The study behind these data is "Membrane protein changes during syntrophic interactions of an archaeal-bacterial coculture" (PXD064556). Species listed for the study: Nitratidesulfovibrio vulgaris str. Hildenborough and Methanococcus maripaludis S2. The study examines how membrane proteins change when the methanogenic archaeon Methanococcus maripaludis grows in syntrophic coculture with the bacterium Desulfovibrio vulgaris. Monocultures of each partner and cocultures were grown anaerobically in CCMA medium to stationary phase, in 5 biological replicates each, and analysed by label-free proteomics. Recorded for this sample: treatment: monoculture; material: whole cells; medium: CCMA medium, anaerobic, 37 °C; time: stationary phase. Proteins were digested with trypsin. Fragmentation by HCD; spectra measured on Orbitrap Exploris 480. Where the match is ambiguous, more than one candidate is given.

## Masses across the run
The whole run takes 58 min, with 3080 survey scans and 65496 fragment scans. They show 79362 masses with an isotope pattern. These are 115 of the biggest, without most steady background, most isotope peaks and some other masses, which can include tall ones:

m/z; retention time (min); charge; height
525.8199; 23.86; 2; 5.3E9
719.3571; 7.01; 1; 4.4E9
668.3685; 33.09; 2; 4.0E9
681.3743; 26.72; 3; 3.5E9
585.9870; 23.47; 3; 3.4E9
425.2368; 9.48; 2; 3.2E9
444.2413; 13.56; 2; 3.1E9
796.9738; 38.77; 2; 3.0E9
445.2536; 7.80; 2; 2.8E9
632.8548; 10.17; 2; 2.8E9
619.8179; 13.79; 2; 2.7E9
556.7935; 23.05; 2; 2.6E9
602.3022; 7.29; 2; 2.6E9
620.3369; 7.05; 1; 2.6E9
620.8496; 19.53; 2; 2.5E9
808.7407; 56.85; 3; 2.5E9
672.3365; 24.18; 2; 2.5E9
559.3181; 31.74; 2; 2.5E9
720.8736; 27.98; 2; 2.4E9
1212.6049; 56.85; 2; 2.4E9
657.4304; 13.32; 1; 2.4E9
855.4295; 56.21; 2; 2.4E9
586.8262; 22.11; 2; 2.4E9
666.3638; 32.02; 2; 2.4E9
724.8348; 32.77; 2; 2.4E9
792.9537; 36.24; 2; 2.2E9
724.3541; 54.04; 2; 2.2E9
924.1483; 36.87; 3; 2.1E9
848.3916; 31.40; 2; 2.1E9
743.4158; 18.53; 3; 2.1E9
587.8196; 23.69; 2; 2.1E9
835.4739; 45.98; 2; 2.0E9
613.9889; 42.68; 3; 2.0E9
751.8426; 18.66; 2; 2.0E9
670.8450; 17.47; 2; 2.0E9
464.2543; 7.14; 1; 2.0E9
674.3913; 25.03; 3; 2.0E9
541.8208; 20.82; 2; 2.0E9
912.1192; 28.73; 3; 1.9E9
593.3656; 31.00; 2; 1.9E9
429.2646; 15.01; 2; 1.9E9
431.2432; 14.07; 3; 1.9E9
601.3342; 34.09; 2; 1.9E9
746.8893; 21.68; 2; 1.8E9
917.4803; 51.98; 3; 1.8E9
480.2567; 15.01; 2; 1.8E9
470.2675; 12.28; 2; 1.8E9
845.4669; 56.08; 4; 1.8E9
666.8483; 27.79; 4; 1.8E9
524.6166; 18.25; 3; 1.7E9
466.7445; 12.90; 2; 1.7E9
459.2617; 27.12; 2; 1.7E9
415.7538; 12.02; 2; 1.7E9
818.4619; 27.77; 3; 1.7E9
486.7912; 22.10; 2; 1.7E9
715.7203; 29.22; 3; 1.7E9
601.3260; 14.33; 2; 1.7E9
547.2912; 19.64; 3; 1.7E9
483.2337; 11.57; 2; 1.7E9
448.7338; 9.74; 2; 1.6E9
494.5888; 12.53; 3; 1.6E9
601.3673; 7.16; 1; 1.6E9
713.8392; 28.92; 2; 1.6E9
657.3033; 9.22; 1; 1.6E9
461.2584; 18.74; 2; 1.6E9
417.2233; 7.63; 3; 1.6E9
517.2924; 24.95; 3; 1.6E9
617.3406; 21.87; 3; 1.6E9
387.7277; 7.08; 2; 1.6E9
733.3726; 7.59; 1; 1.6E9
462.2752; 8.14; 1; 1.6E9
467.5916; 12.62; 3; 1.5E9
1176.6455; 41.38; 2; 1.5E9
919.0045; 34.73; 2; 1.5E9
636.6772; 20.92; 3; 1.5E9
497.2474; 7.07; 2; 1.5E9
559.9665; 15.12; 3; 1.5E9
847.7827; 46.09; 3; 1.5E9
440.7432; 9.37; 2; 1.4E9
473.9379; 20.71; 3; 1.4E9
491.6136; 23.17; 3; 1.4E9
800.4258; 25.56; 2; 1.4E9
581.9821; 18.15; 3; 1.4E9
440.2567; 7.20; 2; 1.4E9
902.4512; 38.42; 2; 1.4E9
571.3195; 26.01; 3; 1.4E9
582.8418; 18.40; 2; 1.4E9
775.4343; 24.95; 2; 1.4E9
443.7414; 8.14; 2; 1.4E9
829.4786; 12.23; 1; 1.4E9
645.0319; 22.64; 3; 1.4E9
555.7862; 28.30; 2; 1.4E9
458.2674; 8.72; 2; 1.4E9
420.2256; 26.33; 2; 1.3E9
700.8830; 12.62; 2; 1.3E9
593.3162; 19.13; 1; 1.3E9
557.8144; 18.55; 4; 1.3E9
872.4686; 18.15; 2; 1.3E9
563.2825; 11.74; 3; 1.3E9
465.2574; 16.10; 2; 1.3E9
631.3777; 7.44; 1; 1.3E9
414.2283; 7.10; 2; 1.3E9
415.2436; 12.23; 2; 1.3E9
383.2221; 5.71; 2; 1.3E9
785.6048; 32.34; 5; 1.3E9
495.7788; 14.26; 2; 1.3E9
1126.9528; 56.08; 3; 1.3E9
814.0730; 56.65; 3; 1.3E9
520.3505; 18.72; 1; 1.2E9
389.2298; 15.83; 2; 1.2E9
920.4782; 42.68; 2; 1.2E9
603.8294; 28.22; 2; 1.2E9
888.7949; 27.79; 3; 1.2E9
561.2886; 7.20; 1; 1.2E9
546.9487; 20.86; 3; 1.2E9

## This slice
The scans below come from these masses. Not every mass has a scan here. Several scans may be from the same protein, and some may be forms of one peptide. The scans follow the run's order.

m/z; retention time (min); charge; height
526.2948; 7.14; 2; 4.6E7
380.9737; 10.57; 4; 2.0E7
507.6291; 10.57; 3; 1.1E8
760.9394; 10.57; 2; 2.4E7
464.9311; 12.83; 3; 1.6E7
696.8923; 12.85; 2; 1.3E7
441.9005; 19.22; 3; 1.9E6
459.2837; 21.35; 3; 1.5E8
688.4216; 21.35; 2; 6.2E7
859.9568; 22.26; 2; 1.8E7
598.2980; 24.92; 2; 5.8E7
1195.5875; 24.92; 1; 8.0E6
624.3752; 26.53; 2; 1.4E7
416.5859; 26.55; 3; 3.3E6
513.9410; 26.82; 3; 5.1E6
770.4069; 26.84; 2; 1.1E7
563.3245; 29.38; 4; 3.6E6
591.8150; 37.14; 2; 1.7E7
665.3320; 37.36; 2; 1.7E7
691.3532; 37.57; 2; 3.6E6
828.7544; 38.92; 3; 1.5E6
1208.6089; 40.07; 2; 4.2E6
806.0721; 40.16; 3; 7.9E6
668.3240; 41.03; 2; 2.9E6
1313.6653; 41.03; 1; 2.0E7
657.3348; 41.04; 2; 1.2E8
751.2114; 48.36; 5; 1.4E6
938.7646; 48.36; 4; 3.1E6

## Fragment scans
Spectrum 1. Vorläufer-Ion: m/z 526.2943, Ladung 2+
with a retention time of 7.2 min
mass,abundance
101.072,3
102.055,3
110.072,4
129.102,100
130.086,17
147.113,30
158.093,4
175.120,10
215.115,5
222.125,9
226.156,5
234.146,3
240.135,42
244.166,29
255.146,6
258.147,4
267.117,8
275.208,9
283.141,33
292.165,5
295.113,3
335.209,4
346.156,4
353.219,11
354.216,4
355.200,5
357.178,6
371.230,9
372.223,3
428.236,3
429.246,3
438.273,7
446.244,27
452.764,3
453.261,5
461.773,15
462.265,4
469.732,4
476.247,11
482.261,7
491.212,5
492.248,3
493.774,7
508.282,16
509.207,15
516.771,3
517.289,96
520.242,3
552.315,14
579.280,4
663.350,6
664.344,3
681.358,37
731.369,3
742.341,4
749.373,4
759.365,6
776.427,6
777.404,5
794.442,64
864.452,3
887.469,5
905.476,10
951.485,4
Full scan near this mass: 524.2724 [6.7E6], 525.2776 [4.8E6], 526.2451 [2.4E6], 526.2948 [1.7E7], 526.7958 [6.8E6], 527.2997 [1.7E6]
Ranking:
1. EKIENYKK	0.99
What each peak is: {"y1-H2O+": 129.102, "parent-H2O++": 517.289, "y6+": 794.442, "b2-H2O+": 240.135, "y5+": 681.358, "y1+": 147.113, "y1-NH3+": 130.086, "y7++": 461.773, "y4+": 552.315, "b3-H2O+": 353.219, "b7+": 905.476, "b3+": 371.230, "y2+": 275.208, "y3+": 438.273, "b4-H2O+": 482.261, "b6-H2O+": 759.365, "y6-H2O+": 776.427, "internal IEN": 357.178, "y5-H2O+": 663.350, "b7-H2O+": 887.469, "internal YK": 292.165, "y7-NH3++": 453.261, "b2+": 258.147, "a1+": 102.055, "y7-H2O++": 452.764, "internal IENY": 520.242}

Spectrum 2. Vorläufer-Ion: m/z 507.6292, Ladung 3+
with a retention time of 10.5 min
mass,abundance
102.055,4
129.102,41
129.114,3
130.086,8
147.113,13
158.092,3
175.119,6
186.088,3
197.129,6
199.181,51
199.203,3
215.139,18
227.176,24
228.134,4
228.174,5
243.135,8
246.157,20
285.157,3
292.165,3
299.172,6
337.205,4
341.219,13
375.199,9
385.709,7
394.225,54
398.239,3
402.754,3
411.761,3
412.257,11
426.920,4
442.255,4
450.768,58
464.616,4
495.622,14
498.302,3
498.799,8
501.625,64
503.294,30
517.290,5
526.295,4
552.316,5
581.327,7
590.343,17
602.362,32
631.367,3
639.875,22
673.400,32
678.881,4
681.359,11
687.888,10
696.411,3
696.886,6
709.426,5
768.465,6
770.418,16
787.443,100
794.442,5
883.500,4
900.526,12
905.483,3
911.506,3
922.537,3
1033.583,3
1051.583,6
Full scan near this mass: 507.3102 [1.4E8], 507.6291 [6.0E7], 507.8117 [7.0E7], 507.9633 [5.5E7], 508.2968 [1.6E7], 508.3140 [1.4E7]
Relative to scan 1, this peptide measures about 469.29 Da heavier. The peaks in common include scan 1's y1+, y4+, y5+ and y6+. Shifted by that mass, divided by the ion's charge: that scan's y7++ to 696.411 (y11++ here).
Ranking:
1. ELVKEKIENYKK	0.99
What each peak is: {"parent-H2O+++": 501.625, "y1-H2O+": 129.102, "y10++": 639.875, "a2+": 215.139, "y9++": 590.343, "y1+": 147.113, "y5+": 681.359, "b11++": 687.888, "y1-NH3+": 130.086, "b2+": 243.135, "b5-H2O+": 581.327, "y8+": 1051.583, "y8-H2O++": 517.290, "y4+": 552.316, "y6+": 794.442, "b6-H2O+": 709.426, "b11-H2O++": 678.881, "a1+": 102.055, "y8++": 526.295, "y10+++": 426.920, "y11+++": 464.616, "y8-H2O+": 1033.583, "y7+": 922.537, "y10-NH3++": 631.367, "b7-H2O++": 411.761, "y11++": 696.411}
Likely interfering peptide: ILNAVKEAR (2+), giving y1+ 175.119, b2+ 227.176, y2+ 246.157, b3+ 341.219, y3+ 375.199, b4+ 412.257, y4+ 503.294, y5+ 602.362, y6+ 673.400, b7+ 768.465, y7+ 787.443, y8+ 900.526

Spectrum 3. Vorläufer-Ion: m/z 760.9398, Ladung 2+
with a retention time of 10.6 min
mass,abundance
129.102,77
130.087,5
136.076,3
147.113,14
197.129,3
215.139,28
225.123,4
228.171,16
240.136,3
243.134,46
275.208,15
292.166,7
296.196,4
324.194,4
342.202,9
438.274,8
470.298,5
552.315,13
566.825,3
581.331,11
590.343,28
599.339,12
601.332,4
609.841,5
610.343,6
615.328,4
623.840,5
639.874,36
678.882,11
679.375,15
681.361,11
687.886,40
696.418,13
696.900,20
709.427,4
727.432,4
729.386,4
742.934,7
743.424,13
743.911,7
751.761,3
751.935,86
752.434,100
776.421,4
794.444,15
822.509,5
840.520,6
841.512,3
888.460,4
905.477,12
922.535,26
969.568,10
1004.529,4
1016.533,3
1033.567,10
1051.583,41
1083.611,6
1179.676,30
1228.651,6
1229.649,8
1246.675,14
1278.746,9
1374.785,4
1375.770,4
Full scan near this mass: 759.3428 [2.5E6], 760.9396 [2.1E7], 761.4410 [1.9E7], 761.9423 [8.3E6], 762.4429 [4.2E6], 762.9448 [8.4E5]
The same neutral mass as scan 2, at another charge and at about the same time. Recurring here: that scan's y4+, y5+, y6+, y7+, y8+, y9++, y10++ and y11++.
Ranking:
1. ELVKEKIENYKK	0.99
What each peak is: {"parent-NH3++": 752.434, "parent-H2O++": 751.935, "y1-H2O+": 129.102, "b2+": 243.134, "y8+": 1051.583, "b11++": 687.886, "y10++": 639.874, "y9+": 1179.676, "y9++": 590.343, "a2+": 215.139, "y7+": 922.535, "internal VK": 228.171, "y2+": 275.208, "y6+": 794.444, "b11-NH3++": 679.375, "b10+": 1246.675, "y1+": 147.113, "y4+": 552.315, "y11++": 696.418, "b5+": 599.339, "y5+": 681.361, "b11-H2O++": 678.882, "b5-H2O+": 581.331, "y8-H2O+": 1033.567, "b8+": 969.568, "b3+": 342.202, "y10+": 1278.746, "y3+": 438.274, "b10-NH3+": 1229.649, "internal YK": 292.166, "b9+": 1083.611, "b10-H2O+": 1228.651, "b7+": 840.520, "b10++": 623.840, "y1-NH3+": 130.087, "b7-H2O+": 822.509, "b4+": 470.298, "b10-NH3++": 615.328, "b3-H2O+": 324.194, "b11+": 1374.785, "b2-H2O+": 225.123, "b6+": 727.432, "b6-H2O+": 709.427, "imm. Y": 136.076}

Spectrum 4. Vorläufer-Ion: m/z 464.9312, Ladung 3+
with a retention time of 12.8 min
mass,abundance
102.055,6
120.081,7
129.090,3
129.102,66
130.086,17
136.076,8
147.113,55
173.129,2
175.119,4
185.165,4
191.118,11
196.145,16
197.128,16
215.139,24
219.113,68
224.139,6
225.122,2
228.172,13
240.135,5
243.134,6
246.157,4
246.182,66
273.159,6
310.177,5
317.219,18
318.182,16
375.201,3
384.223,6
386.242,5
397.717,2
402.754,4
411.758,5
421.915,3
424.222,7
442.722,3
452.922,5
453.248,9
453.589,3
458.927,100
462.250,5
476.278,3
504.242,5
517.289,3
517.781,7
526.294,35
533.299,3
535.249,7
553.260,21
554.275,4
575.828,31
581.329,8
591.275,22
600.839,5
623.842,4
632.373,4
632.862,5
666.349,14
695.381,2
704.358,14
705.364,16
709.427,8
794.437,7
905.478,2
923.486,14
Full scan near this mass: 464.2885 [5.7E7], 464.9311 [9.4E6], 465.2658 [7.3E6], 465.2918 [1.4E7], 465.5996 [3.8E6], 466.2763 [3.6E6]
Against scan 3, this peptide measures about 128.09 Da lighter. The peaks in common include scan 3's b2+, b10++ and y1+. Moved by the same mass: that scan's y3+ to 310.177 (y2+ here), y4+ to 424.222 (y3+ here), y5+ to 553.260 (y4+ here), y6+ to 666.349 (y5+ here), y7+ to 794.437 (y6+ here).
Ranking:
1. ELVKEKIENYK	0.99
What each peak is: {"parent-H2O+++": 458.927, "y1-H2O+": 129.102, "y1+": 147.113, "y8++": 526.294, "y9++": 575.828, "a2+": 215.139, "y4+": 553.260, "y1-NH3+": 130.086, "y7+": 923.486, "y5+": 666.349, "internal VK": 228.172, "y7-H2O++": 453.248, "b6-H2O+": 709.427, "imm. Y": 136.076, "b5-H2O+": 581.329, "y3+": 424.222, "y8-NH3++": 517.781, "y6+": 794.437, "y4-H2O+": 535.249, "b2+": 243.134, "a1+": 102.055, "y9+++": 384.223, "internal KEK": 386.242, "y2+": 310.177, "b7-H2O++": 411.758, "y7++": 462.250, "b10++": 623.842, "y10++": 632.373, "y10+++": 421.915, "y8-H2O++": 517.289, "b9-H2O++": 533.299, "b8-H2O++": 476.278, "b2-H2O+": 225.122, "y7-H2O+": 905.478, "y6++": 397.717}

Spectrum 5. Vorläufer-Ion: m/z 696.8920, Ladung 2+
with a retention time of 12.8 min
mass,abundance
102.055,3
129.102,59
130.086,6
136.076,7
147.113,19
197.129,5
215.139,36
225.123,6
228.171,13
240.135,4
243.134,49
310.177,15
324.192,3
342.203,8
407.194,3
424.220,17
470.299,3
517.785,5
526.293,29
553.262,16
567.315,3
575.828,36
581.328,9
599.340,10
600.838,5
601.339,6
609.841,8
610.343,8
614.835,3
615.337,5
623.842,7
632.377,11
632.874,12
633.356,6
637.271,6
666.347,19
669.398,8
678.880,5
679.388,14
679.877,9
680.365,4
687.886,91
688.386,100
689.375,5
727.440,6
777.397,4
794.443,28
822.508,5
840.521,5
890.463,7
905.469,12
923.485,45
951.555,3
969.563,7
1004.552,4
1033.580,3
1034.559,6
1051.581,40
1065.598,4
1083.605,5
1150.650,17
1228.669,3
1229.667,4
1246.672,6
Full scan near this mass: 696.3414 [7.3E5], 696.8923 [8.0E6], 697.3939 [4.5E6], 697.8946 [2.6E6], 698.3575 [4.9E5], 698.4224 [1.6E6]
Same neutral mass as scan 4, at another charge and at about the same time. The peaks in common include that scan's y2+, y3+, y4+, y5+, y6+, y7+, y8++ and y9++.
Ranking:
1. ELVKEKIENYK	0.99
What each peak is: {"parent-H2O++ iso1": 688.386, "parent-H2O++": 687.886, "y1-H2O+": 129.102, "b2+": 243.134, "y7+": 923.485, "y8+": 1051.581, "y9++": 575.828, "a2+": 215.139, "y8++": 526.293, "y6+": 794.443, "y5+": 666.347, "y1+": 147.113, "y9+": 1150.650, "y3+": 424.220, "y4+": 553.262, "y2+": 310.177, "internal VK": 228.171, "y7-H2O+": 905.469, "b5+": 599.340, "b5-H2O+": 581.328, "b3+": 342.203, "b10++": 623.842, "b8+": 969.563, "imm. Y": 136.076, "y1-NH3+": 130.086, "b2-H2O+": 225.123, "b10+": 1246.672, "y8-NH3+": 1034.559, "b6+": 727.440, "b7+": 840.521, "y8-NH3++": 517.785, "b9+": 1083.605, "b7-H2O+": 822.508, "b10-H2O+ iso1": 1229.667, "b9-H2O+": 1065.598, "b8-H2O+": 951.555, "b4+": 470.299, "b3-H2O+": 324.192, "b10-H2O+": 1228.669, "y9-NH3++": 567.315, "a1+": 102.055, "b10-H2O++": 614.835, "y3-NH3+": 407.194}

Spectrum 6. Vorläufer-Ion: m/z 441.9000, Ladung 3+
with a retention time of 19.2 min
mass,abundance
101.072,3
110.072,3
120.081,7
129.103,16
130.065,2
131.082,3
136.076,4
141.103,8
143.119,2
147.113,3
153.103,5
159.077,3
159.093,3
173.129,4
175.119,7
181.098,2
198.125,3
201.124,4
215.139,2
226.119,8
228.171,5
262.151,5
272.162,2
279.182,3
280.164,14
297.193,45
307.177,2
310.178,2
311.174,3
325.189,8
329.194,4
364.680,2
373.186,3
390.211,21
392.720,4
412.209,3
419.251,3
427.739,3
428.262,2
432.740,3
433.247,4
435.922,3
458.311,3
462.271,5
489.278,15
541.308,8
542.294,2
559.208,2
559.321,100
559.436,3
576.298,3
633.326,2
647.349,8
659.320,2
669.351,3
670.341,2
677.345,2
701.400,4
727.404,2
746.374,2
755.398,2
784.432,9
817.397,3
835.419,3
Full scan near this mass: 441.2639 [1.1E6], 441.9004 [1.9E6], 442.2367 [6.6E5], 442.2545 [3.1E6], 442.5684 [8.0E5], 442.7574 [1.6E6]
Ranking:
1. KFGWGTSAVQSR	0.99
What each peak is: {"y3+": 390.211, "y4+": 489.278, "y6+": 647.349, "y1+": 175.119, "imm. F": 120.081, "y2+": 262.151, "y3-NH3+": 373.186, "b8+": 835.419, "b8-H2O+": 817.397, "imm. W": 159.093, "imm. Q": 101.072, "b5+": 576.298, "b6+": 677.345}

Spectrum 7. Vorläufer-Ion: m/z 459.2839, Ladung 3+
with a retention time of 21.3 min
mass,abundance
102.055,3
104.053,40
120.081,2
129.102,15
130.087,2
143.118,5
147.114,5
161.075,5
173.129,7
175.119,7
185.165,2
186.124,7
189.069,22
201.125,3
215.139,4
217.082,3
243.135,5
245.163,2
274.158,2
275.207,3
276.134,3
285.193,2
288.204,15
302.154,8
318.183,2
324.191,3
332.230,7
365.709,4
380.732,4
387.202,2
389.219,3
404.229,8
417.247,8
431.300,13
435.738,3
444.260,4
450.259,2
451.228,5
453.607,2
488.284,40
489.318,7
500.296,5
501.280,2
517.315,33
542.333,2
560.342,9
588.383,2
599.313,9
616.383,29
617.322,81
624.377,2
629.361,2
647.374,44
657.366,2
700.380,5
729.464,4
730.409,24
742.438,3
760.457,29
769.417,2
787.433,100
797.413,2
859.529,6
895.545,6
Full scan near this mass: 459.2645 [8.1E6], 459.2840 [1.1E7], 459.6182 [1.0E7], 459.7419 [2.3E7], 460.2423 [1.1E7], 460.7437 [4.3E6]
Ranking:
1. KAGFIVLSEVGKK	0.99
What each peak is: {"y6+": 647.374, "b5+": 517.315, "y7+": 760.457, "b6+": 616.383, "y1-H2O+": 129.102, "y4+": 431.300, "y5+": 560.342, "b4+": 404.229, "y3+": 332.230, "a5+": 489.318, "y8+": 859.529, "y1+": 147.114, "b7+": 729.464, "y7++": 380.732, "internal AGFI": 389.219, "y6++": 324.191, "internal AGF": 276.134, "imm. E": 102.055, "y2+": 275.207, "internal VGK": 285.193, "b3-H2O++": 120.081, "parent-NH3+++": 453.607, "internal GFI": 318.183, "y5-H2O+": 542.333, "y12++": 624.377, "b4-NH3+": 387.202, "y6-H2O+": 629.361, "y1-NH3+": 130.087}
Likely interfering peptide: MGIEAEIR (2+), giving y1+ 175.119, b2+ 189.069, y2+ 288.204, b3+ 302.154, y3+ 417.247, y4+ 488.284, y6+ 730.409, y7+ 787.433

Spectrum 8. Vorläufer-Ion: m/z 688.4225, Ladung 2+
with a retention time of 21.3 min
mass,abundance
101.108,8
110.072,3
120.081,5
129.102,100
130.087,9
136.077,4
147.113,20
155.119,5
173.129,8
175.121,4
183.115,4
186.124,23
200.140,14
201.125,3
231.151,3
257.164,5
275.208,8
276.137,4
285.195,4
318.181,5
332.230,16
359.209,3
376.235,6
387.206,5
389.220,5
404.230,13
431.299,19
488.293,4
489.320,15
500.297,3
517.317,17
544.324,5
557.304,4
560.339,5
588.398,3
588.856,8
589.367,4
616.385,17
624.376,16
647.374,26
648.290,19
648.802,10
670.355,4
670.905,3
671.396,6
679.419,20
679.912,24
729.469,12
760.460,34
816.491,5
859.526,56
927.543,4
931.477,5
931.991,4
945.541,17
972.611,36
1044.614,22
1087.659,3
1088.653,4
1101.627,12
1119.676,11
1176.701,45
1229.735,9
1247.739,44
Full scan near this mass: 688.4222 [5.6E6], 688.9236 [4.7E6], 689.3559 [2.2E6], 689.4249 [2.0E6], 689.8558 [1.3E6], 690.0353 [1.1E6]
The same neutral mass as scan 7, at another charge and at about the same time. The peaks in common include that scan's y2+, y3+, y4+, y5+, y6+, y7+, y8+ and y12++.
Ranking:
1. KAGFIVLSEVGKK	0.99
What each peak is: {"y1-H2O+": 129.102, "y8+": 859.526, "y11+": 1176.701, "y12+": 1247.739, "y9+": 972.611, "y7+": 760.460, "y6+": 647.374, "parent-NH3++": 679.912, "internal GK": 186.124, "b10+": 1044.614, "y1+": 147.113, "parent-H2O++": 679.419, "y4+": 431.299, "b9+": 945.541, "b5+": 517.317, "b6+": 616.385, "y12++": 624.376, "y3+": 332.230, "a5+": 489.320, "b2+": 200.140, "b4+": 404.230, "b7+": 729.469, "b11+": 1101.627, "y10+": 1119.676, "b12+": 1229.735, "y1-NH3+": 130.087, "internal LS-CO": 173.129, "y2+": 275.208, "y11++": 588.856, "a1+": 101.108, "a4+": 376.235, "imm. F": 120.081, "b8+": 816.491, "y5+": 560.339, "internal AGFI": 389.220, "b3+": 257.164, "b4-NH3+": 387.206, "internal GFI": 318.181, "internal AGF": 276.137, "internal VGK": 285.195, "b2-NH3+": 183.115, "b9-H2O+": 927.543, "internal LS": 201.125}

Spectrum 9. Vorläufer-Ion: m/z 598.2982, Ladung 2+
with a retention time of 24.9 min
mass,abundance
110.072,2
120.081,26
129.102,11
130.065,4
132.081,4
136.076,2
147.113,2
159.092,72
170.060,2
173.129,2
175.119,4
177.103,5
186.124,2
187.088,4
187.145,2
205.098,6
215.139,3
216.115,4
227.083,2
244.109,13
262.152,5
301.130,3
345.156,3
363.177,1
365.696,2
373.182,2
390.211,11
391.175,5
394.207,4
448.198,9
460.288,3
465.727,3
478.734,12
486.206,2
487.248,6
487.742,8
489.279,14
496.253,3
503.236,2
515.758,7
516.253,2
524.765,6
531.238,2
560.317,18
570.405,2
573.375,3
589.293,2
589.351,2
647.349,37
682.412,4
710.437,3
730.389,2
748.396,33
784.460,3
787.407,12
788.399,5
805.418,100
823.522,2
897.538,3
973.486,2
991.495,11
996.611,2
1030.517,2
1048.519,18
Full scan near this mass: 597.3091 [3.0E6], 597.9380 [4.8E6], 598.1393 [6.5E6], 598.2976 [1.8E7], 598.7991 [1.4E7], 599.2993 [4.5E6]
Relative to scan 6, this peptide measures about 128.10 Da lighter. Recurring here: that scan's y1+, y2+, y3+, y4+ and y6+. Shifted by that mass: scan 6's b5+ to 448.198 (b4+ here).
Ranking:
1. FGWGTSAVQSR	0.99
What each peak is: {"y8+": 805.418, "imm. W": 159.092, "y6+": 647.349, "y7+": 748.396, "imm. F": 120.081, "y5+": 560.317, "y10+": 1048.519, "y4+": 489.279, "internal GW": 244.109, "y8-H2O+": 787.407, "y3+": 390.211, "y9+": 991.495, "b4+": 448.198, "y9-NH3++": 487.742, "y10-H2O++": 515.758, "y9-H2O++": 487.248, "b2+": 205.098, "y10++": 524.765, "y2+": 262.152, "b3+": 391.175, "y8-NH3+": 788.399, "a2+": 177.103, "b2-H2O+": 187.088, "y1+": 175.119, "y8-H2O++": 394.207, "internal GW-CO": 216.115, "internal WGT": 345.156, "internal GWG": 301.130, "y9++": 496.253, "y9-H2O+": 973.486, "y10-NH3++": 516.253, "parent-H2O++": 589.293, "b5-H2O+": 531.238, "y10-H2O+": 1030.517, "y7-H2O++": 365.696, "y3-NH3+": 373.182, "y7-H2O+": 730.389}
Likely interfering peptide: LEGHGKVSITLDDAGKPTDVKLHITALR (5+), giving y4+ 460.288, y5+ 573.375, y6+ 710.437, y7+ 823.522

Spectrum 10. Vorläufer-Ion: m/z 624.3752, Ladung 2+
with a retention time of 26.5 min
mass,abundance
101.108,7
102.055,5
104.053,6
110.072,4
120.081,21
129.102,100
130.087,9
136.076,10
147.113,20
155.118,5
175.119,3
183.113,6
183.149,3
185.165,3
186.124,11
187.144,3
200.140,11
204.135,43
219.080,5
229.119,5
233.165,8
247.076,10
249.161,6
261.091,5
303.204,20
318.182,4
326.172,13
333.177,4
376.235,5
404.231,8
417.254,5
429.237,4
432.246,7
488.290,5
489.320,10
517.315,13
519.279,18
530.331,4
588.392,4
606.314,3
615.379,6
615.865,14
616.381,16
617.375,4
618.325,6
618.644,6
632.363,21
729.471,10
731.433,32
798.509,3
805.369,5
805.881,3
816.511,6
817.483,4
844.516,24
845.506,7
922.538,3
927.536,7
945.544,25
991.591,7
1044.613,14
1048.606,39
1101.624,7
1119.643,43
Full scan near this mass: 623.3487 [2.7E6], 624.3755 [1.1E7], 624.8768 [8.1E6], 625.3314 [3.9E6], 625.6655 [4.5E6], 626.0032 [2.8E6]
Against scan 7, this peptide measures about 128.09 Da lighter. Shared peaks include that scan's b4+, b5+, b6+, b7+ and y1+. Moved by the same mass: that scan's y3+ to 204.135 (y2+ here), y4+ to 303.204 (y3+ here), y5+ to 432.246 (y4+ here), y6+ to 519.279 (y5+ here), y7+ to 632.363 (y6+ here).
Ranking:
1. KAGFIVLSEVGK	0.99
What each peak is: {"y1-H2O+": 129.102, "y2+": 204.135, "y11+": 1119.643, "y10+": 1048.606, "y7+": 731.433, "b9+": 945.544, "y8+": 844.516, "y6+": 632.363, "imm. F": 120.081, "y1+": 147.113, "y3+": 303.204, "y5+": 519.279, "b6+": 616.381, "b10+": 1044.613, "parent-NH3++": 615.865, "b5+": 517.315, "y2-H2O+": 186.124, "b2+": 200.140, "b7+": 729.471, "a5+": 489.320, "y1-NH3+": 130.087, "b4+": 404.231, "y9+": 991.591, "b11+": 1101.624, "a1+": 101.108, "b9-H2O+": 927.536, "y4+": 432.246, "b2-NH3+": 183.113, "imm. E": 102.055, "internal GFIV": 417.254, "a4+": 376.235, "internal EV": 229.119, "internal VLSE": 429.237, "a6+": 588.392, "internal GFI": 318.182}

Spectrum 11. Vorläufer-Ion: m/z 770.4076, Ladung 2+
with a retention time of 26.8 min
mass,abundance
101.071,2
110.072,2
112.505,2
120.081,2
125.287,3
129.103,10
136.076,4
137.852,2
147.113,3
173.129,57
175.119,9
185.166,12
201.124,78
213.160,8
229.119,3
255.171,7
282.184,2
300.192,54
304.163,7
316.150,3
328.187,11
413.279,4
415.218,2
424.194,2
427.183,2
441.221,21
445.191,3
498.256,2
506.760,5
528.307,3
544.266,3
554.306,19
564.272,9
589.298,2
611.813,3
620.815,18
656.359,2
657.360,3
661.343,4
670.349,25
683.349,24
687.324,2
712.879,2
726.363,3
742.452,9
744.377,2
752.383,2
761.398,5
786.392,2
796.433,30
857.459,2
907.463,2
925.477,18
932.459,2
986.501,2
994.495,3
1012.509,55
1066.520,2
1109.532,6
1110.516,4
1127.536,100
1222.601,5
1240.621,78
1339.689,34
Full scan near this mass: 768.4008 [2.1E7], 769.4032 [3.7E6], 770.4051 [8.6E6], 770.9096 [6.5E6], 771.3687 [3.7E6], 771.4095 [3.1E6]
Ranking:
1. SIVLDSELEIHER	0.99
What each peak is: {"y9+": 1127.536, "y10+": 1240.621, "b2+": 201.124, "a2+": 173.129, "y8+": 1012.509, "b3+": 300.192, "y11+": 1339.689, "y6+": 796.433, "y11++": 670.349, "y5+": 683.349, "y3+": 441.221, "y4+": 554.306, "y7+": 925.477, "y10++": 620.815, "internal IV-CO": 185.166, "internal VLD": 328.187, "y1+": 175.119, "y9++": 564.272, "internal IV": 213.160, "y2+": 304.163, "y9-H2O+": 1109.532, "y8++": 506.760, "y10-H2O+": 1222.601, "parent-H2O++": 761.398, "b4+": 413.279, "y11-H2O++": 661.343, "y9-NH3+": 1110.516, "b5+": 528.307, "internal LDSE": 445.191, "y10-H2O++": 611.813, "y8-H2O+": 994.495, "b7-H2O+": 726.363, "internal LD": 229.119, "internal LDS": 316.150, "b7+": 744.377, "imm. H": 110.072, "y7-H2O+": 907.463, "internal VLDS": 415.218, "b3-H2O+": 282.184, "y3-NH3+": 424.194, "b8+": 857.459, "b9+": 986.501}

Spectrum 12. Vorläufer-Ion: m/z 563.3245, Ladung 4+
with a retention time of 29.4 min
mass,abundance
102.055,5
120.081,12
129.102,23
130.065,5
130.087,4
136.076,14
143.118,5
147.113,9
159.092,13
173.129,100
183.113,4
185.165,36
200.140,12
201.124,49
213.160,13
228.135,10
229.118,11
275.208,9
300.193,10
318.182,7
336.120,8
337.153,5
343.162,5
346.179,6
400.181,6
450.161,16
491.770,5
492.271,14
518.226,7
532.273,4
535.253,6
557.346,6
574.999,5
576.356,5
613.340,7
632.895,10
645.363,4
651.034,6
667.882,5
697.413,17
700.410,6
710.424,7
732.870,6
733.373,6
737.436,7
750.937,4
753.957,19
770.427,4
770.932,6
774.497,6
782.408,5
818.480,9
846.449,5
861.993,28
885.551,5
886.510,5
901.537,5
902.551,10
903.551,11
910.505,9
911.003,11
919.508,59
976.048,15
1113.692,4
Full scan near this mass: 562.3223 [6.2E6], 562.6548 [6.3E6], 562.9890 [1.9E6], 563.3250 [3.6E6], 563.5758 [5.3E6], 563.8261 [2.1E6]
Relative to scan 11, the neutral mass is about 710.47 Da heavier. Shared peaks include scan 11's b2+ and b3+. Shifted by that mass, divided by the ion's charge: that scan's y8++ to 861.993 (y14++ here), y9++ to 919.508 (y15++ here), y10++ to 976.048 (y16++ here).
Ranking:
1. SIVLDSELEIHERIELVKK	0.99
What each peak is: {"a2+": 173.129, "y15++": 919.508, "b2+": 201.124, "internal IV-CO": 185.165, "y14++": 861.993, "y1-H2O+": 129.102, "y12++": 753.957, "y11++": 697.413, "y16++": 976.048, "internal IV": 213.160, "y15-NH3++": 911.003, "internal LD": 229.118, "y10++": 632.895, "b3+": 300.193, "y1+": 147.113, "y13++": 818.480, "y15-H2O++": 910.505, "y2+": 275.208, "y15+++": 613.340, "y16+++": 651.034, "imm. E": 102.055, "y14+++": 574.999, "y9++": 576.356, "y1-NH3+": 130.087, "b2-H2O+": 183.113}

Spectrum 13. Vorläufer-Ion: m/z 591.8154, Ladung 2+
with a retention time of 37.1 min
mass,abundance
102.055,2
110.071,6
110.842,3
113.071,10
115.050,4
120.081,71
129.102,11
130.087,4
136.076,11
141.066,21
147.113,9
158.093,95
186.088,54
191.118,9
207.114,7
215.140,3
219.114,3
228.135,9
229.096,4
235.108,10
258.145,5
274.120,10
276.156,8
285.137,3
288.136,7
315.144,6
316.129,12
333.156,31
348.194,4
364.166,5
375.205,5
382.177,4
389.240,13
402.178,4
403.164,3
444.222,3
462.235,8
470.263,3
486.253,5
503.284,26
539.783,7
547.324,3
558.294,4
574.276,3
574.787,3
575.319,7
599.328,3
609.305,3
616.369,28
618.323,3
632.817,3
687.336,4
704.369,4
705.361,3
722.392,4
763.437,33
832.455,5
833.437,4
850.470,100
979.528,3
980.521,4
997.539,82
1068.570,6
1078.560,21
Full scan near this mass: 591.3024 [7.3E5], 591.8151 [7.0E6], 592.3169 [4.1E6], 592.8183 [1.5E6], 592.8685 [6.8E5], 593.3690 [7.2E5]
Ranking:
1. NAFSFLNLEK	0.99
What each peak is: {"y7+": 850.470, "a2+": 158.093, "y8+": 997.539, "imm. F": 120.081, "b2+": 186.088, "y6+": 763.437, "b3+": 333.156, "y5+": 616.369, "y4+": 503.284, "y3+": 389.240, "b3-NH3+": 316.129, "y1-H2O+": 129.102, "internal FS": 235.108, "y1+": 147.113, "internal AF-CO": 191.118, "internal LN": 228.135, "internal SFLN": 462.235, "y2+": 276.156, "internal FS-CO": 207.114, "b3-H2O+": 315.144, "y9+": 1068.570, "y2-H2O+": 258.145, "y4-NH3+": 486.253, "internal FSF-H2O": 364.166, "y7-H2O+": 832.455, "internal FLN": 375.205, "y1-NH3+": 130.087, "y7-NH3+": 833.437, "b4-H2O+": 402.178, "internal FSF": 382.177, "internal SFL": 348.194, "b4-NH3+": 403.164, "y8-H2O+": 979.528, "internal AF": 219.114, "internal LNLE": 470.263, "imm. E": 102.055}

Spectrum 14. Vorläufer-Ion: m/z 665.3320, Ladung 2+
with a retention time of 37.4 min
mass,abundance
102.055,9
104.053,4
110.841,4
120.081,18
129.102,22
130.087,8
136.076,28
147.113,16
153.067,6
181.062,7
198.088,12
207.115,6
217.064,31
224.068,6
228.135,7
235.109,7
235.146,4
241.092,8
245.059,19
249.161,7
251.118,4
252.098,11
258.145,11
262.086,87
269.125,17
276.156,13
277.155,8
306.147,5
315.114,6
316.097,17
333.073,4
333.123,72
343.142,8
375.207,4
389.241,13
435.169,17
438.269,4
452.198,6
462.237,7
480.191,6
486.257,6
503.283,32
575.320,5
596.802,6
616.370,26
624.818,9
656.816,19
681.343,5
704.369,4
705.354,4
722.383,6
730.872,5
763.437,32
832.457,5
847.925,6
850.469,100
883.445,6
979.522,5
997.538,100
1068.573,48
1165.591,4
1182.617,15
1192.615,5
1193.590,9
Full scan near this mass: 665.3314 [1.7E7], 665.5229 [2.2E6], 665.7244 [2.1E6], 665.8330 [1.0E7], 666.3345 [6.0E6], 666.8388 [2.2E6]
Relative to scan 13, this peptide measures about 147.03 Da heavier. The peaks in common include scan 13's y2+, y3+, y4+, y5+, y6+, y7+, y8+ and y9+. Shifted by that mass: scan 13's b2+ to 333.123 (b3+ here), b3+ to 480.191 (b4+ here).
Ranking:
1. M[+15.9949]NAFSFLNLEK	0.99
What each peak is: {"y7+": 850.469, "y8+": 997.538, "b2+": 262.086, "b3+": 333.123, "y9+": 1068.573, "y4+": 503.283, "y6+": 763.437, "y5+": 616.370, "y1-H2O+": 129.102, "parent-NH3++": 656.816, "b2-NH3+": 245.059, "imm. F": 120.081, "b3-CH4SO+": 269.125, "b3-NH3+": 316.097, "y1+": 147.113, "y10+": 1182.617, "y3+": 389.241, "y2+": 276.156, "b2-CH4SO+": 198.088, "y2-H2O+": 258.145, "imm. E": 102.055, "y1-NH3+": 130.087, "internal SFLN": 462.237, "internal FS": 235.109, "internal LN": 228.135, "internal FS-CO": 207.115, "b4+": 480.191, "y4-NH3+": 486.257, "b3-H2O+": 315.114, "a4+": 452.198, "y8-H2O+": 979.522, "internal AFS": 306.147, "y7-H2O+": 832.457, "y10-NH3+": 1165.591, "imm. M": 104.053}

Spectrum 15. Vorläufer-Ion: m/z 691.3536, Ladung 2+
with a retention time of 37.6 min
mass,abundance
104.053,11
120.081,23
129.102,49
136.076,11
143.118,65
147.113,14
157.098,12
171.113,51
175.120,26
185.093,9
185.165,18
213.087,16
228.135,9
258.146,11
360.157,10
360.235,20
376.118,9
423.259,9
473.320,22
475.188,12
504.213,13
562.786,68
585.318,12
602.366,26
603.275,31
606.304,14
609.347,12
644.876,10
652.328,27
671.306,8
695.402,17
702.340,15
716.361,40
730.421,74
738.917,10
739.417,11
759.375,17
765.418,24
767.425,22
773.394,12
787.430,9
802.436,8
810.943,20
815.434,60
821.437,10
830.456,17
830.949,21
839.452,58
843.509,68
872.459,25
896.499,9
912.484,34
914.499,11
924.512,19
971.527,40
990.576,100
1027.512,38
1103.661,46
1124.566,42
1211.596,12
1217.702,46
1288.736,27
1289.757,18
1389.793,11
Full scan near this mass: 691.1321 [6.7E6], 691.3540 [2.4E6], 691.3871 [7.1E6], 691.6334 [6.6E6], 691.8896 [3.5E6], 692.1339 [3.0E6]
Ranking:
1. GLSPDFINDYLK	0.99
What each peak is: {"y9++": 562.786, "a2+": 143.118, "b2+": 171.113, "y1-H2O+": 129.102, "y9+": 1124.566, "y8+": 1027.512, "y7+": 912.484, "y5+": 652.328, "y6+": 765.418, "imm. F": 120.081, "y10++": 606.304, "y1+": 147.113, "y10+": 1211.596, "imm. Y": 136.076, "b3+": 258.146, "internal PDF": 360.157, "y3+": 423.259}
Likely interfering peptide: LVKDEMVVGLGSGSTANLFIQELGKR (4+), giving y1+ 175.120, y3+ 360.235, y4+ 473.320, y5+ 602.366, y6+ 730.421, b7+ 815.434, y7+ 843.509, b8+ 914.499, b9+ 971.527, y8+ 990.576, y9+ 1103.661, y10+ 1217.702, y11+ 1288.736, y12+ 1389.793

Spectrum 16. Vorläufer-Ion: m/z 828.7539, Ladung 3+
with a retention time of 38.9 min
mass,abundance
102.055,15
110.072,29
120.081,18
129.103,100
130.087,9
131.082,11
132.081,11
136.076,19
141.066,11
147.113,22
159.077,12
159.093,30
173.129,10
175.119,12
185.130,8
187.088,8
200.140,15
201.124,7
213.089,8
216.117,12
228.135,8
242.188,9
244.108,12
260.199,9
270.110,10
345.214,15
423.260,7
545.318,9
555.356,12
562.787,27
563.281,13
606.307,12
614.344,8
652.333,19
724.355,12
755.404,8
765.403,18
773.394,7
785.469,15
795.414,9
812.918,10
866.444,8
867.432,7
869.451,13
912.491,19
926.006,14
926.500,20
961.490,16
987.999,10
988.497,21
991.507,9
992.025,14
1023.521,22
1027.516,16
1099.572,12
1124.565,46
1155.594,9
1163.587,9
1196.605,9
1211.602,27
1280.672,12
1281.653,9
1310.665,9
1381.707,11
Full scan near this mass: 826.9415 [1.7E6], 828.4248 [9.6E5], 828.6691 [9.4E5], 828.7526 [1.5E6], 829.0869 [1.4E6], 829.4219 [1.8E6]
Relative to scan 15, the neutral mass is about 1102.55 Da heavier. The peaks in common include scan 15's y5+, y6+, y7+, y8+, y9+, y9++, y10+ and y10++.
Ranking:
1. GTENTMIIDKGLSPDFINDYLK	0.99
What each peak is: {"y1-H2O+": 129.103, "y9+": 1124.565, "y10+": 1211.602, "y9++": 562.787, "y1+": 147.113, "y16++ iso1": 926.500, "y5+": 652.333, "imm. Y": 136.076, "y7+": 912.491, "y6+": 765.403, "imm. F": 120.081, "y8+": 1027.516, "imm. E": 102.055, "internal IN-CO": 200.140, "y16++": 926.006, "y15++": 869.451, "b2+": 159.077, "y10++": 606.307, "y12+": 1381.707, "b2-H2O+": 141.066, "a2+": 131.082, "internal LS-CO": 173.129, "y14++": 812.918, "b3-H2O+": 270.110, "y2-H2O+": 242.188, "y17++": 991.507, "y20++": 1163.587, "y1-NH3+": 130.087, "y2+": 260.199, "y13++": 755.404, "internal IN": 228.135, "internal PD": 213.089, "internal LS": 201.124, "y3+": 423.260}

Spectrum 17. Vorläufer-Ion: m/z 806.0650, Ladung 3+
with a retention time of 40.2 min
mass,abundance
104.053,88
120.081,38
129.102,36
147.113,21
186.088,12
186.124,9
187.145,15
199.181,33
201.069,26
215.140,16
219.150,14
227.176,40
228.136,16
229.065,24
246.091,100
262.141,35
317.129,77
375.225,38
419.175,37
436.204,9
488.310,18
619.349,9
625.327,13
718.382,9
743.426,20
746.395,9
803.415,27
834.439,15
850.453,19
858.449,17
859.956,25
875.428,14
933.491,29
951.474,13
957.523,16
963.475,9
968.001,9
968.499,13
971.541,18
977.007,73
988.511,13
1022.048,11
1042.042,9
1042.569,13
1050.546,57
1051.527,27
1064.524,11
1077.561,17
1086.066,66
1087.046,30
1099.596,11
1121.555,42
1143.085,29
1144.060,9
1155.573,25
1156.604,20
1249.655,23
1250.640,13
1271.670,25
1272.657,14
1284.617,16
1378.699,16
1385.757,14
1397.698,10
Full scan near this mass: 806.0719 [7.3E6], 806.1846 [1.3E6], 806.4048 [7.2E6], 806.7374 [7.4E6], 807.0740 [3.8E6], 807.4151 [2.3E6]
Ranking:
1. MNAFSFLNLEKGTENTMIIDK	0.90
What each peak is: {"b2+": 246.091, "imm. M": 104.053, "b3+": 317.129, "y17++": 977.007, "y19++": 1086.066, "y18++": 1050.546, "y10+": 1121.555, "internal II": 227.176, "imm. F": 120.081, "y3+": 375.225, "y1-H2O+": 129.102, "y2+": 262.141, "internal II-CO": 199.181, "y16++": 933.491, "y20++": 1143.085, "y14++": 803.415, "y15++": 859.956, "b2-NH3+": 229.065, "y11+": 1249.655, "y1+": 147.113, "y4+": 488.310, "y12+": 1378.699, "internal LN": 228.136, "y7+": 834.439, "y11++": 625.327, "y17-NH3++": 968.499, "internal NA": 186.088, "y9+": 1064.524, "y13++": 746.395, "internal KG": 186.124, "y17-H2O++": 968.001, "y8+": 963.475, "y5+": 619.349}

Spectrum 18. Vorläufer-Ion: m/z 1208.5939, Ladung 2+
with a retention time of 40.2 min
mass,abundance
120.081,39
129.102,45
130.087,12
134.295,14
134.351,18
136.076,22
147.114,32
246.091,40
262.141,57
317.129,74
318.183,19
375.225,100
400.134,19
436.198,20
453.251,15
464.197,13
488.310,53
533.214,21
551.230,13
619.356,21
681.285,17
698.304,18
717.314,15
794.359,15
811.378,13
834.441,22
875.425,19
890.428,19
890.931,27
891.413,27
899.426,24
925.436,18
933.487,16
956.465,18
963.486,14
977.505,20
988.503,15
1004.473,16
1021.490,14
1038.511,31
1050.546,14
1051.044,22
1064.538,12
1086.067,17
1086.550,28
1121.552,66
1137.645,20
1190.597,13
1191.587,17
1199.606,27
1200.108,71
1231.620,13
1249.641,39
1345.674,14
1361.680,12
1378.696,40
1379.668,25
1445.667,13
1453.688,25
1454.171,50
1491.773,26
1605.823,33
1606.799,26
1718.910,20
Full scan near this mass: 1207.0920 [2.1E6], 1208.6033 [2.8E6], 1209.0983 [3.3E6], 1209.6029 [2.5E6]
Same neutral mass as scan 17, in a different charge state and at about the same time. Recurring here: scan 17's y8+, y9+, y10+, y11+, y12+, y16++, y18++ and y19++.
Ranking:
1. MNAFSFLNLEKGTENTMIIDK	0.90
What each peak is: {"y3+": 375.225, "b3+": 317.129, "parent-NH3++": 1200.108, "y10+": 1121.552, "y2+": 262.141, "y4+": 488.310, "y1-H2O+": 129.102, "b2+": 246.091, "y12+": 1378.696, "imm. F": 120.081, "y11+": 1249.641, "y14+": 1605.823, "y1+": 147.114, "b9+": 1038.511, "parent-H2O++": 1199.606, "b16-NH3++": 890.931, "y13+": 1491.773, "b16++": 899.426, "y7+": 834.441, "y18++ iso1": 1051.044, "b5-H2O+": 533.214, "y5+": 619.356, "y15+": 1718.910, "b16-H2O++": 890.428, "b6+": 698.304, "b8+": 925.436, "y19++": 1086.067, "y16++": 933.487, "b7-NH3+": 794.359, "y18++": 1050.546, "b18++": 1021.490, "y8+": 963.486, "b5+": 551.230, "b7+": 811.378, "b4+": 464.197, "y11-H2O+": 1231.620, "y12-NH3+": 1361.680, "y1-NH3+": 130.087, "y9+": 1064.538}

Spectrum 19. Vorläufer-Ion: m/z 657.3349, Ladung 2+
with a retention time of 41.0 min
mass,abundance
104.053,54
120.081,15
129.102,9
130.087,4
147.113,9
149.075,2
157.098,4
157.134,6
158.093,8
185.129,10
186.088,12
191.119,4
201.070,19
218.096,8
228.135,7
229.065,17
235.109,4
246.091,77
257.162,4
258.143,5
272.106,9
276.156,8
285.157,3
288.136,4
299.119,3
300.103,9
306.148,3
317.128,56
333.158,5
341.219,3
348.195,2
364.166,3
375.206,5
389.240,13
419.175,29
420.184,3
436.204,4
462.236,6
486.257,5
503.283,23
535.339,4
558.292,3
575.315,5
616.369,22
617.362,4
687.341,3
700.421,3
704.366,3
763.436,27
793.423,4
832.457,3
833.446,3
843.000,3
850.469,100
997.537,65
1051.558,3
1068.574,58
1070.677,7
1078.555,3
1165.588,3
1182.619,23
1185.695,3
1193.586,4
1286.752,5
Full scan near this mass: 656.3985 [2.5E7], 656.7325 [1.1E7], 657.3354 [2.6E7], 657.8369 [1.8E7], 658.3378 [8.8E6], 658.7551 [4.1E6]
Compared with scan 14, the neutral mass is about 15.99 Da lighter. The peaks in common include scan 14's y3+, y4+, y5+, y6+, y7+, y8+, y9+ and y10+. Shifted by that mass: scan 14's b2+ to 246.091, b3+ to 317.128.
Ranking:
1. MNAFSFLNLEK	0.99
What each peak is: {"y7+": 850.469, "b2+": 246.091, "y8+": 997.537, "y9+": 1068.574, "b3+": 317.128, "imm. M": 104.053, "y6+": 763.436, "y10+": 1182.619, "y4+": 503.283, "y5+": 616.369, "b2-NH3+": 229.065, "imm. F": 120.081, "y3+": 389.240, "internal NA": 186.088, "y1-H2O+": 129.102, "y1+": 147.113, "b3-NH3+": 300.103, "internal NA-CO": 158.093, "a2+": 218.096, "y2+": 276.156, "internal LN": 228.135, "internal SFLN": 462.236, "y2-H2O+": 258.143, "y4-NH3+": 486.257, "internal FLN": 375.206, "internal NAF": 333.158, "internal AFS-H2O": 288.136, "internal FS": 235.109, "y1-NH3+": 130.087, "y7-H2O+": 832.457, "y7-NH3+": 833.446, "y9-NH3+": 1051.558, "internal LNL": 341.219, "internal AFS": 306.148, "y10-NH3+": 1165.588, "b3-H2O+": 299.119, "internal SFL": 348.195}

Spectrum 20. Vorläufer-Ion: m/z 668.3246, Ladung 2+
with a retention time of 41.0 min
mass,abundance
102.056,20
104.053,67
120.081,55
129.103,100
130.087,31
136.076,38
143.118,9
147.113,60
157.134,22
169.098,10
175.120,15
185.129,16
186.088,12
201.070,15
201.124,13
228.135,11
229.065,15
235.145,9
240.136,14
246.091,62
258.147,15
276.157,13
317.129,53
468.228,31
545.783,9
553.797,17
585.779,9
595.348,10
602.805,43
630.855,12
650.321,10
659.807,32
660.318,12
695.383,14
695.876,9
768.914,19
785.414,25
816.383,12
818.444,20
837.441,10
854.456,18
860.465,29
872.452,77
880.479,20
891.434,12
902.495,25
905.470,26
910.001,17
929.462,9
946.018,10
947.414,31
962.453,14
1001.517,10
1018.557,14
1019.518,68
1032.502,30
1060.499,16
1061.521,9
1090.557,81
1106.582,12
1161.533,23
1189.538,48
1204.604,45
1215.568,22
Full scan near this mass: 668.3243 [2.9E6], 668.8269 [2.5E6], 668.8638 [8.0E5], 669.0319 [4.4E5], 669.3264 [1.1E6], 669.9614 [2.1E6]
Ranking: no reliable match

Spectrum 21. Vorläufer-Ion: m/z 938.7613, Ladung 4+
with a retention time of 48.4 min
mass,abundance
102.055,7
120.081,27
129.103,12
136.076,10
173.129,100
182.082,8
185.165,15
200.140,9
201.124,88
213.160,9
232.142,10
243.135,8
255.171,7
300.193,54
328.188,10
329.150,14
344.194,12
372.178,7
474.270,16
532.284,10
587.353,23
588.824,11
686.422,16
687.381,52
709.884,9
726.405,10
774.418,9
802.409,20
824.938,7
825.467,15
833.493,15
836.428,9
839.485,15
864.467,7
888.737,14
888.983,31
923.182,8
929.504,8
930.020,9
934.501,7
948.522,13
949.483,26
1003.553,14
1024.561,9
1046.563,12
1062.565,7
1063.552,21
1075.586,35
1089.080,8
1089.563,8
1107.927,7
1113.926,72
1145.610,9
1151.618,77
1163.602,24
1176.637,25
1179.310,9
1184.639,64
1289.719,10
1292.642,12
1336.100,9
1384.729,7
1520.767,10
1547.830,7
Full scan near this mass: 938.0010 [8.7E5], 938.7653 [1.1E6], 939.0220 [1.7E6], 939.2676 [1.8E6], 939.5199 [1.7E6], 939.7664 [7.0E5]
Compared with scan 12, this peptide measures about 1501.75 Da heavier. Shared peaks include that scan's b2+ and b3+. Shifted by that mass, divided by the ion's charge: scan 12's y14+++ to 1075.586 (y28+++ here), y15+++ to 1113.926 (y29+++ here), y16+++ to 1151.618 (y30+++ here).
Ranking:
1. SIVLDSELEIHERIELVKKDLESGADFVIIEGR	0.99
What each peak is: {"a2+": 173.129, "b2+": 201.124, "y30+++": 1151.618, "y29+++": 1113.926, "y31+++": 1184.639, "b3+": 300.193, "y28+++": 1075.586, "y16++": 888.983, "imm. F": 120.081, "y11+": 1163.602, "y5+": 587.353, "y6+": 686.422, "y4+": 474.270, "y7+": 833.493, "internal IV-CO": 185.165, "y26+++": 1003.553, "y31++++": 888.737, "y8+": 948.522, "y27+++": 1046.563, "y12+": 1292.642, "y14+": 1520.767, "y2+": 232.142, "internal VLD": 328.188, "y11-H2O+": 1145.610, "internal IV": 213.160, "y17-H2O++": 929.504, "internal EL": 243.135, "internal ELE": 372.178, "imm. E": 102.055, "parent-NH3++++": 934.501, "y15++": 824.938}

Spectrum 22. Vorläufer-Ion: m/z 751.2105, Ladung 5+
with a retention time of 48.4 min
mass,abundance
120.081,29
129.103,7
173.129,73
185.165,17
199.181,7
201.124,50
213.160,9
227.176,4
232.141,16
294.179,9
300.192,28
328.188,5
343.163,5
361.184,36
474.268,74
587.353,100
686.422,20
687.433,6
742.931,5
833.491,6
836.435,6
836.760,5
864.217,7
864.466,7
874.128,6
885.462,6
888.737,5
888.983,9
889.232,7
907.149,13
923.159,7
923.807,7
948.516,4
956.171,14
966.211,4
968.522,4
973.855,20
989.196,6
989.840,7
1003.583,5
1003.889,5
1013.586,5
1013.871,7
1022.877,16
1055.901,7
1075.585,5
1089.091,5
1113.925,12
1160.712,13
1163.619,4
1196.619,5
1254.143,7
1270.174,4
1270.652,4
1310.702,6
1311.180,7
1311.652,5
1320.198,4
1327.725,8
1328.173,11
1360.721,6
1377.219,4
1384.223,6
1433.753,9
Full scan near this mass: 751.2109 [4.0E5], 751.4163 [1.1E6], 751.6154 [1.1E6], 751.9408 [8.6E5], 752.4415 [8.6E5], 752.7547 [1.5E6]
The same neutral mass as scan 21, at another charge and at about the same time. Shared peaks include scan 21's y5+, y6+, y7+, y8+, y11+, y16++, y28+++ and y29+++.
Ranking:
1. SIVLDSELEIHERIELVKKDLESGADFVIIEGR	0.90
What each peak is: {"y5+": 587.353, "y4+": 474.268, "a2+": 173.129, "b2+": 201.124, "y3+": 361.184, "imm. F": 120.081, "b3+": 300.192, "b26+++": 973.855, "y6+": 686.422, "internal IV-CO": 185.165, "y2+": 232.141, "b27+++": 1022.877, "y29+++": 1113.925, "internal IV": 213.160, "y16++": 888.983, "y5++": 294.179, "b28+++": 1055.901, "internal II-CO": 199.181, "y7+": 833.491, "internal VLD": 328.188, "y28+++": 1075.585, "y11+": 1163.619, "y8+": 948.516, "internal II": 227.176}

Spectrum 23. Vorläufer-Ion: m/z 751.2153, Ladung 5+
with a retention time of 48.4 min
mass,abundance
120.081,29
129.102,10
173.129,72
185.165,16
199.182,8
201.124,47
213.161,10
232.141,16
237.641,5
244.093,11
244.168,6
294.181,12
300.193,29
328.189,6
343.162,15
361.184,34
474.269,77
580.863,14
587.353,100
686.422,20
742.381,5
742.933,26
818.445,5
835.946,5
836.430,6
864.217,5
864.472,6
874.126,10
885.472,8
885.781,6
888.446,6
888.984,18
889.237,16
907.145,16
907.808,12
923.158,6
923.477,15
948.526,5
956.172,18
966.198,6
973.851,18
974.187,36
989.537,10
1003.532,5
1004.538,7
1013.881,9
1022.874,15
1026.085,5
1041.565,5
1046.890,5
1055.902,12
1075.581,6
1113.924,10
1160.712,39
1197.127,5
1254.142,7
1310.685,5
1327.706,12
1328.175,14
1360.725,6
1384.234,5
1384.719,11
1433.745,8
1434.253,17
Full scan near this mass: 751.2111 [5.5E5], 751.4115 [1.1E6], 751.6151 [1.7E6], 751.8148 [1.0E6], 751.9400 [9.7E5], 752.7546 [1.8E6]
Same precursor as scan 22 and at about the same time. The peaks in common include that scan's y4+, y5+, y5++, y6+, y8+, y16++, y28+++ and y29+++.
Ranking:
1. SIVLDSELEIHERIELVKKDLESGADFVIIEGR	0.90
What each peak is: {"y5+": 587.353, "y4+": 474.269, "a2+": 173.129, "b2+": 201.124, "b26+++ iso1": 974.187, "y3+": 361.184, "imm. F": 120.081, "b3+": 300.193, "y6+": 686.422, "b26+++": 973.851, "y16++": 888.984, "internal IV-CO": 185.165, "y2+": 232.141, "b27+++": 1022.874, "y5++": 294.181, "b28+++": 1055.902, "internal GAD": 244.093, "y29+++": 1113.924, "internal IV": 213.161, "y28+++": 1075.581, "internal VLD": 328.189, "y8+": 948.526, "y4++": 237.641}

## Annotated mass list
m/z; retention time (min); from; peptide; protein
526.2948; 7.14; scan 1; EKIENYKK; comA
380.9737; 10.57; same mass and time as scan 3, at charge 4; ELVKEKIENYKK; comA
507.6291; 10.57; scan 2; ELVKEKIENYKK; comA
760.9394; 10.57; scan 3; ELVKEKIENYKK; comA
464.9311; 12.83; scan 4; ELVKEKIENYK; comA
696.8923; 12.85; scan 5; ELVKEKIENYK; comA
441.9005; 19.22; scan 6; KFGWGTSAVQSR; comA
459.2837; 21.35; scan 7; KAGFIVLSEVGKK; comA
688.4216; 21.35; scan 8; KAGFIVLSEVGKK; comA
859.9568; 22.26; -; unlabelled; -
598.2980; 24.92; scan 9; FGWGTSAVQSR; comA
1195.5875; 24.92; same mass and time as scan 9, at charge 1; FGWGTSAVQSR; comA
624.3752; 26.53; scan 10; KAGFIVLSEVGK; comA
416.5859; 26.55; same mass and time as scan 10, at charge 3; KAGFIVLSEVGK; comA
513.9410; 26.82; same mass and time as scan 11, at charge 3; SIVLDSELEIHER; a variant or close relative of comA
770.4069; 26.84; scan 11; SIVLDSELEIHER; a variant or close relative of comA
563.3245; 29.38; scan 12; SIVLDSELEIHERIELVKK; a variant or close relative of comA
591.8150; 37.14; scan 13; NAFSFLNLEK; comA
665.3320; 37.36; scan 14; M[+15.9949]NAFSFLNLEK; comA
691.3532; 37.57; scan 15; GLSPDFINDYLK; comA
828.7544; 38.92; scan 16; GTENTMIIDKGLSPDFINDYLK; comA
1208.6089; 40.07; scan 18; MNAFSFLNLEKGTENTMIIDK; comA
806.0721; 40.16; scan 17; MNAFSFLNLEKGTENTMIIDK; comA
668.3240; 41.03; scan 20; unlabelled; -
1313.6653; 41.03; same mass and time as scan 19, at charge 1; MNAFSFLNLEK; comA
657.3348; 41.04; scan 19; MNAFSFLNLEK; comA
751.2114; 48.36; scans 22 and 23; SIVLDSELEIHERIELVKKDLESGADFVIIEGR; a variant or close relative of comA
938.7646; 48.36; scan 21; SIVLDSELEIHERIELVKKDLESGADFVIIEGR; a variant or close relative of comA

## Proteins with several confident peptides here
- Scans 1, 2, 3, 4, 5, 6, 7, 8, 9, 10, 11, 12, 13, 14, 15, 16, 17, 18, 19, 21, 22 and 23: 15 peptides of Phosphosulfolactate synthase (comA, A0A7J9S2A1) or of its close relatives.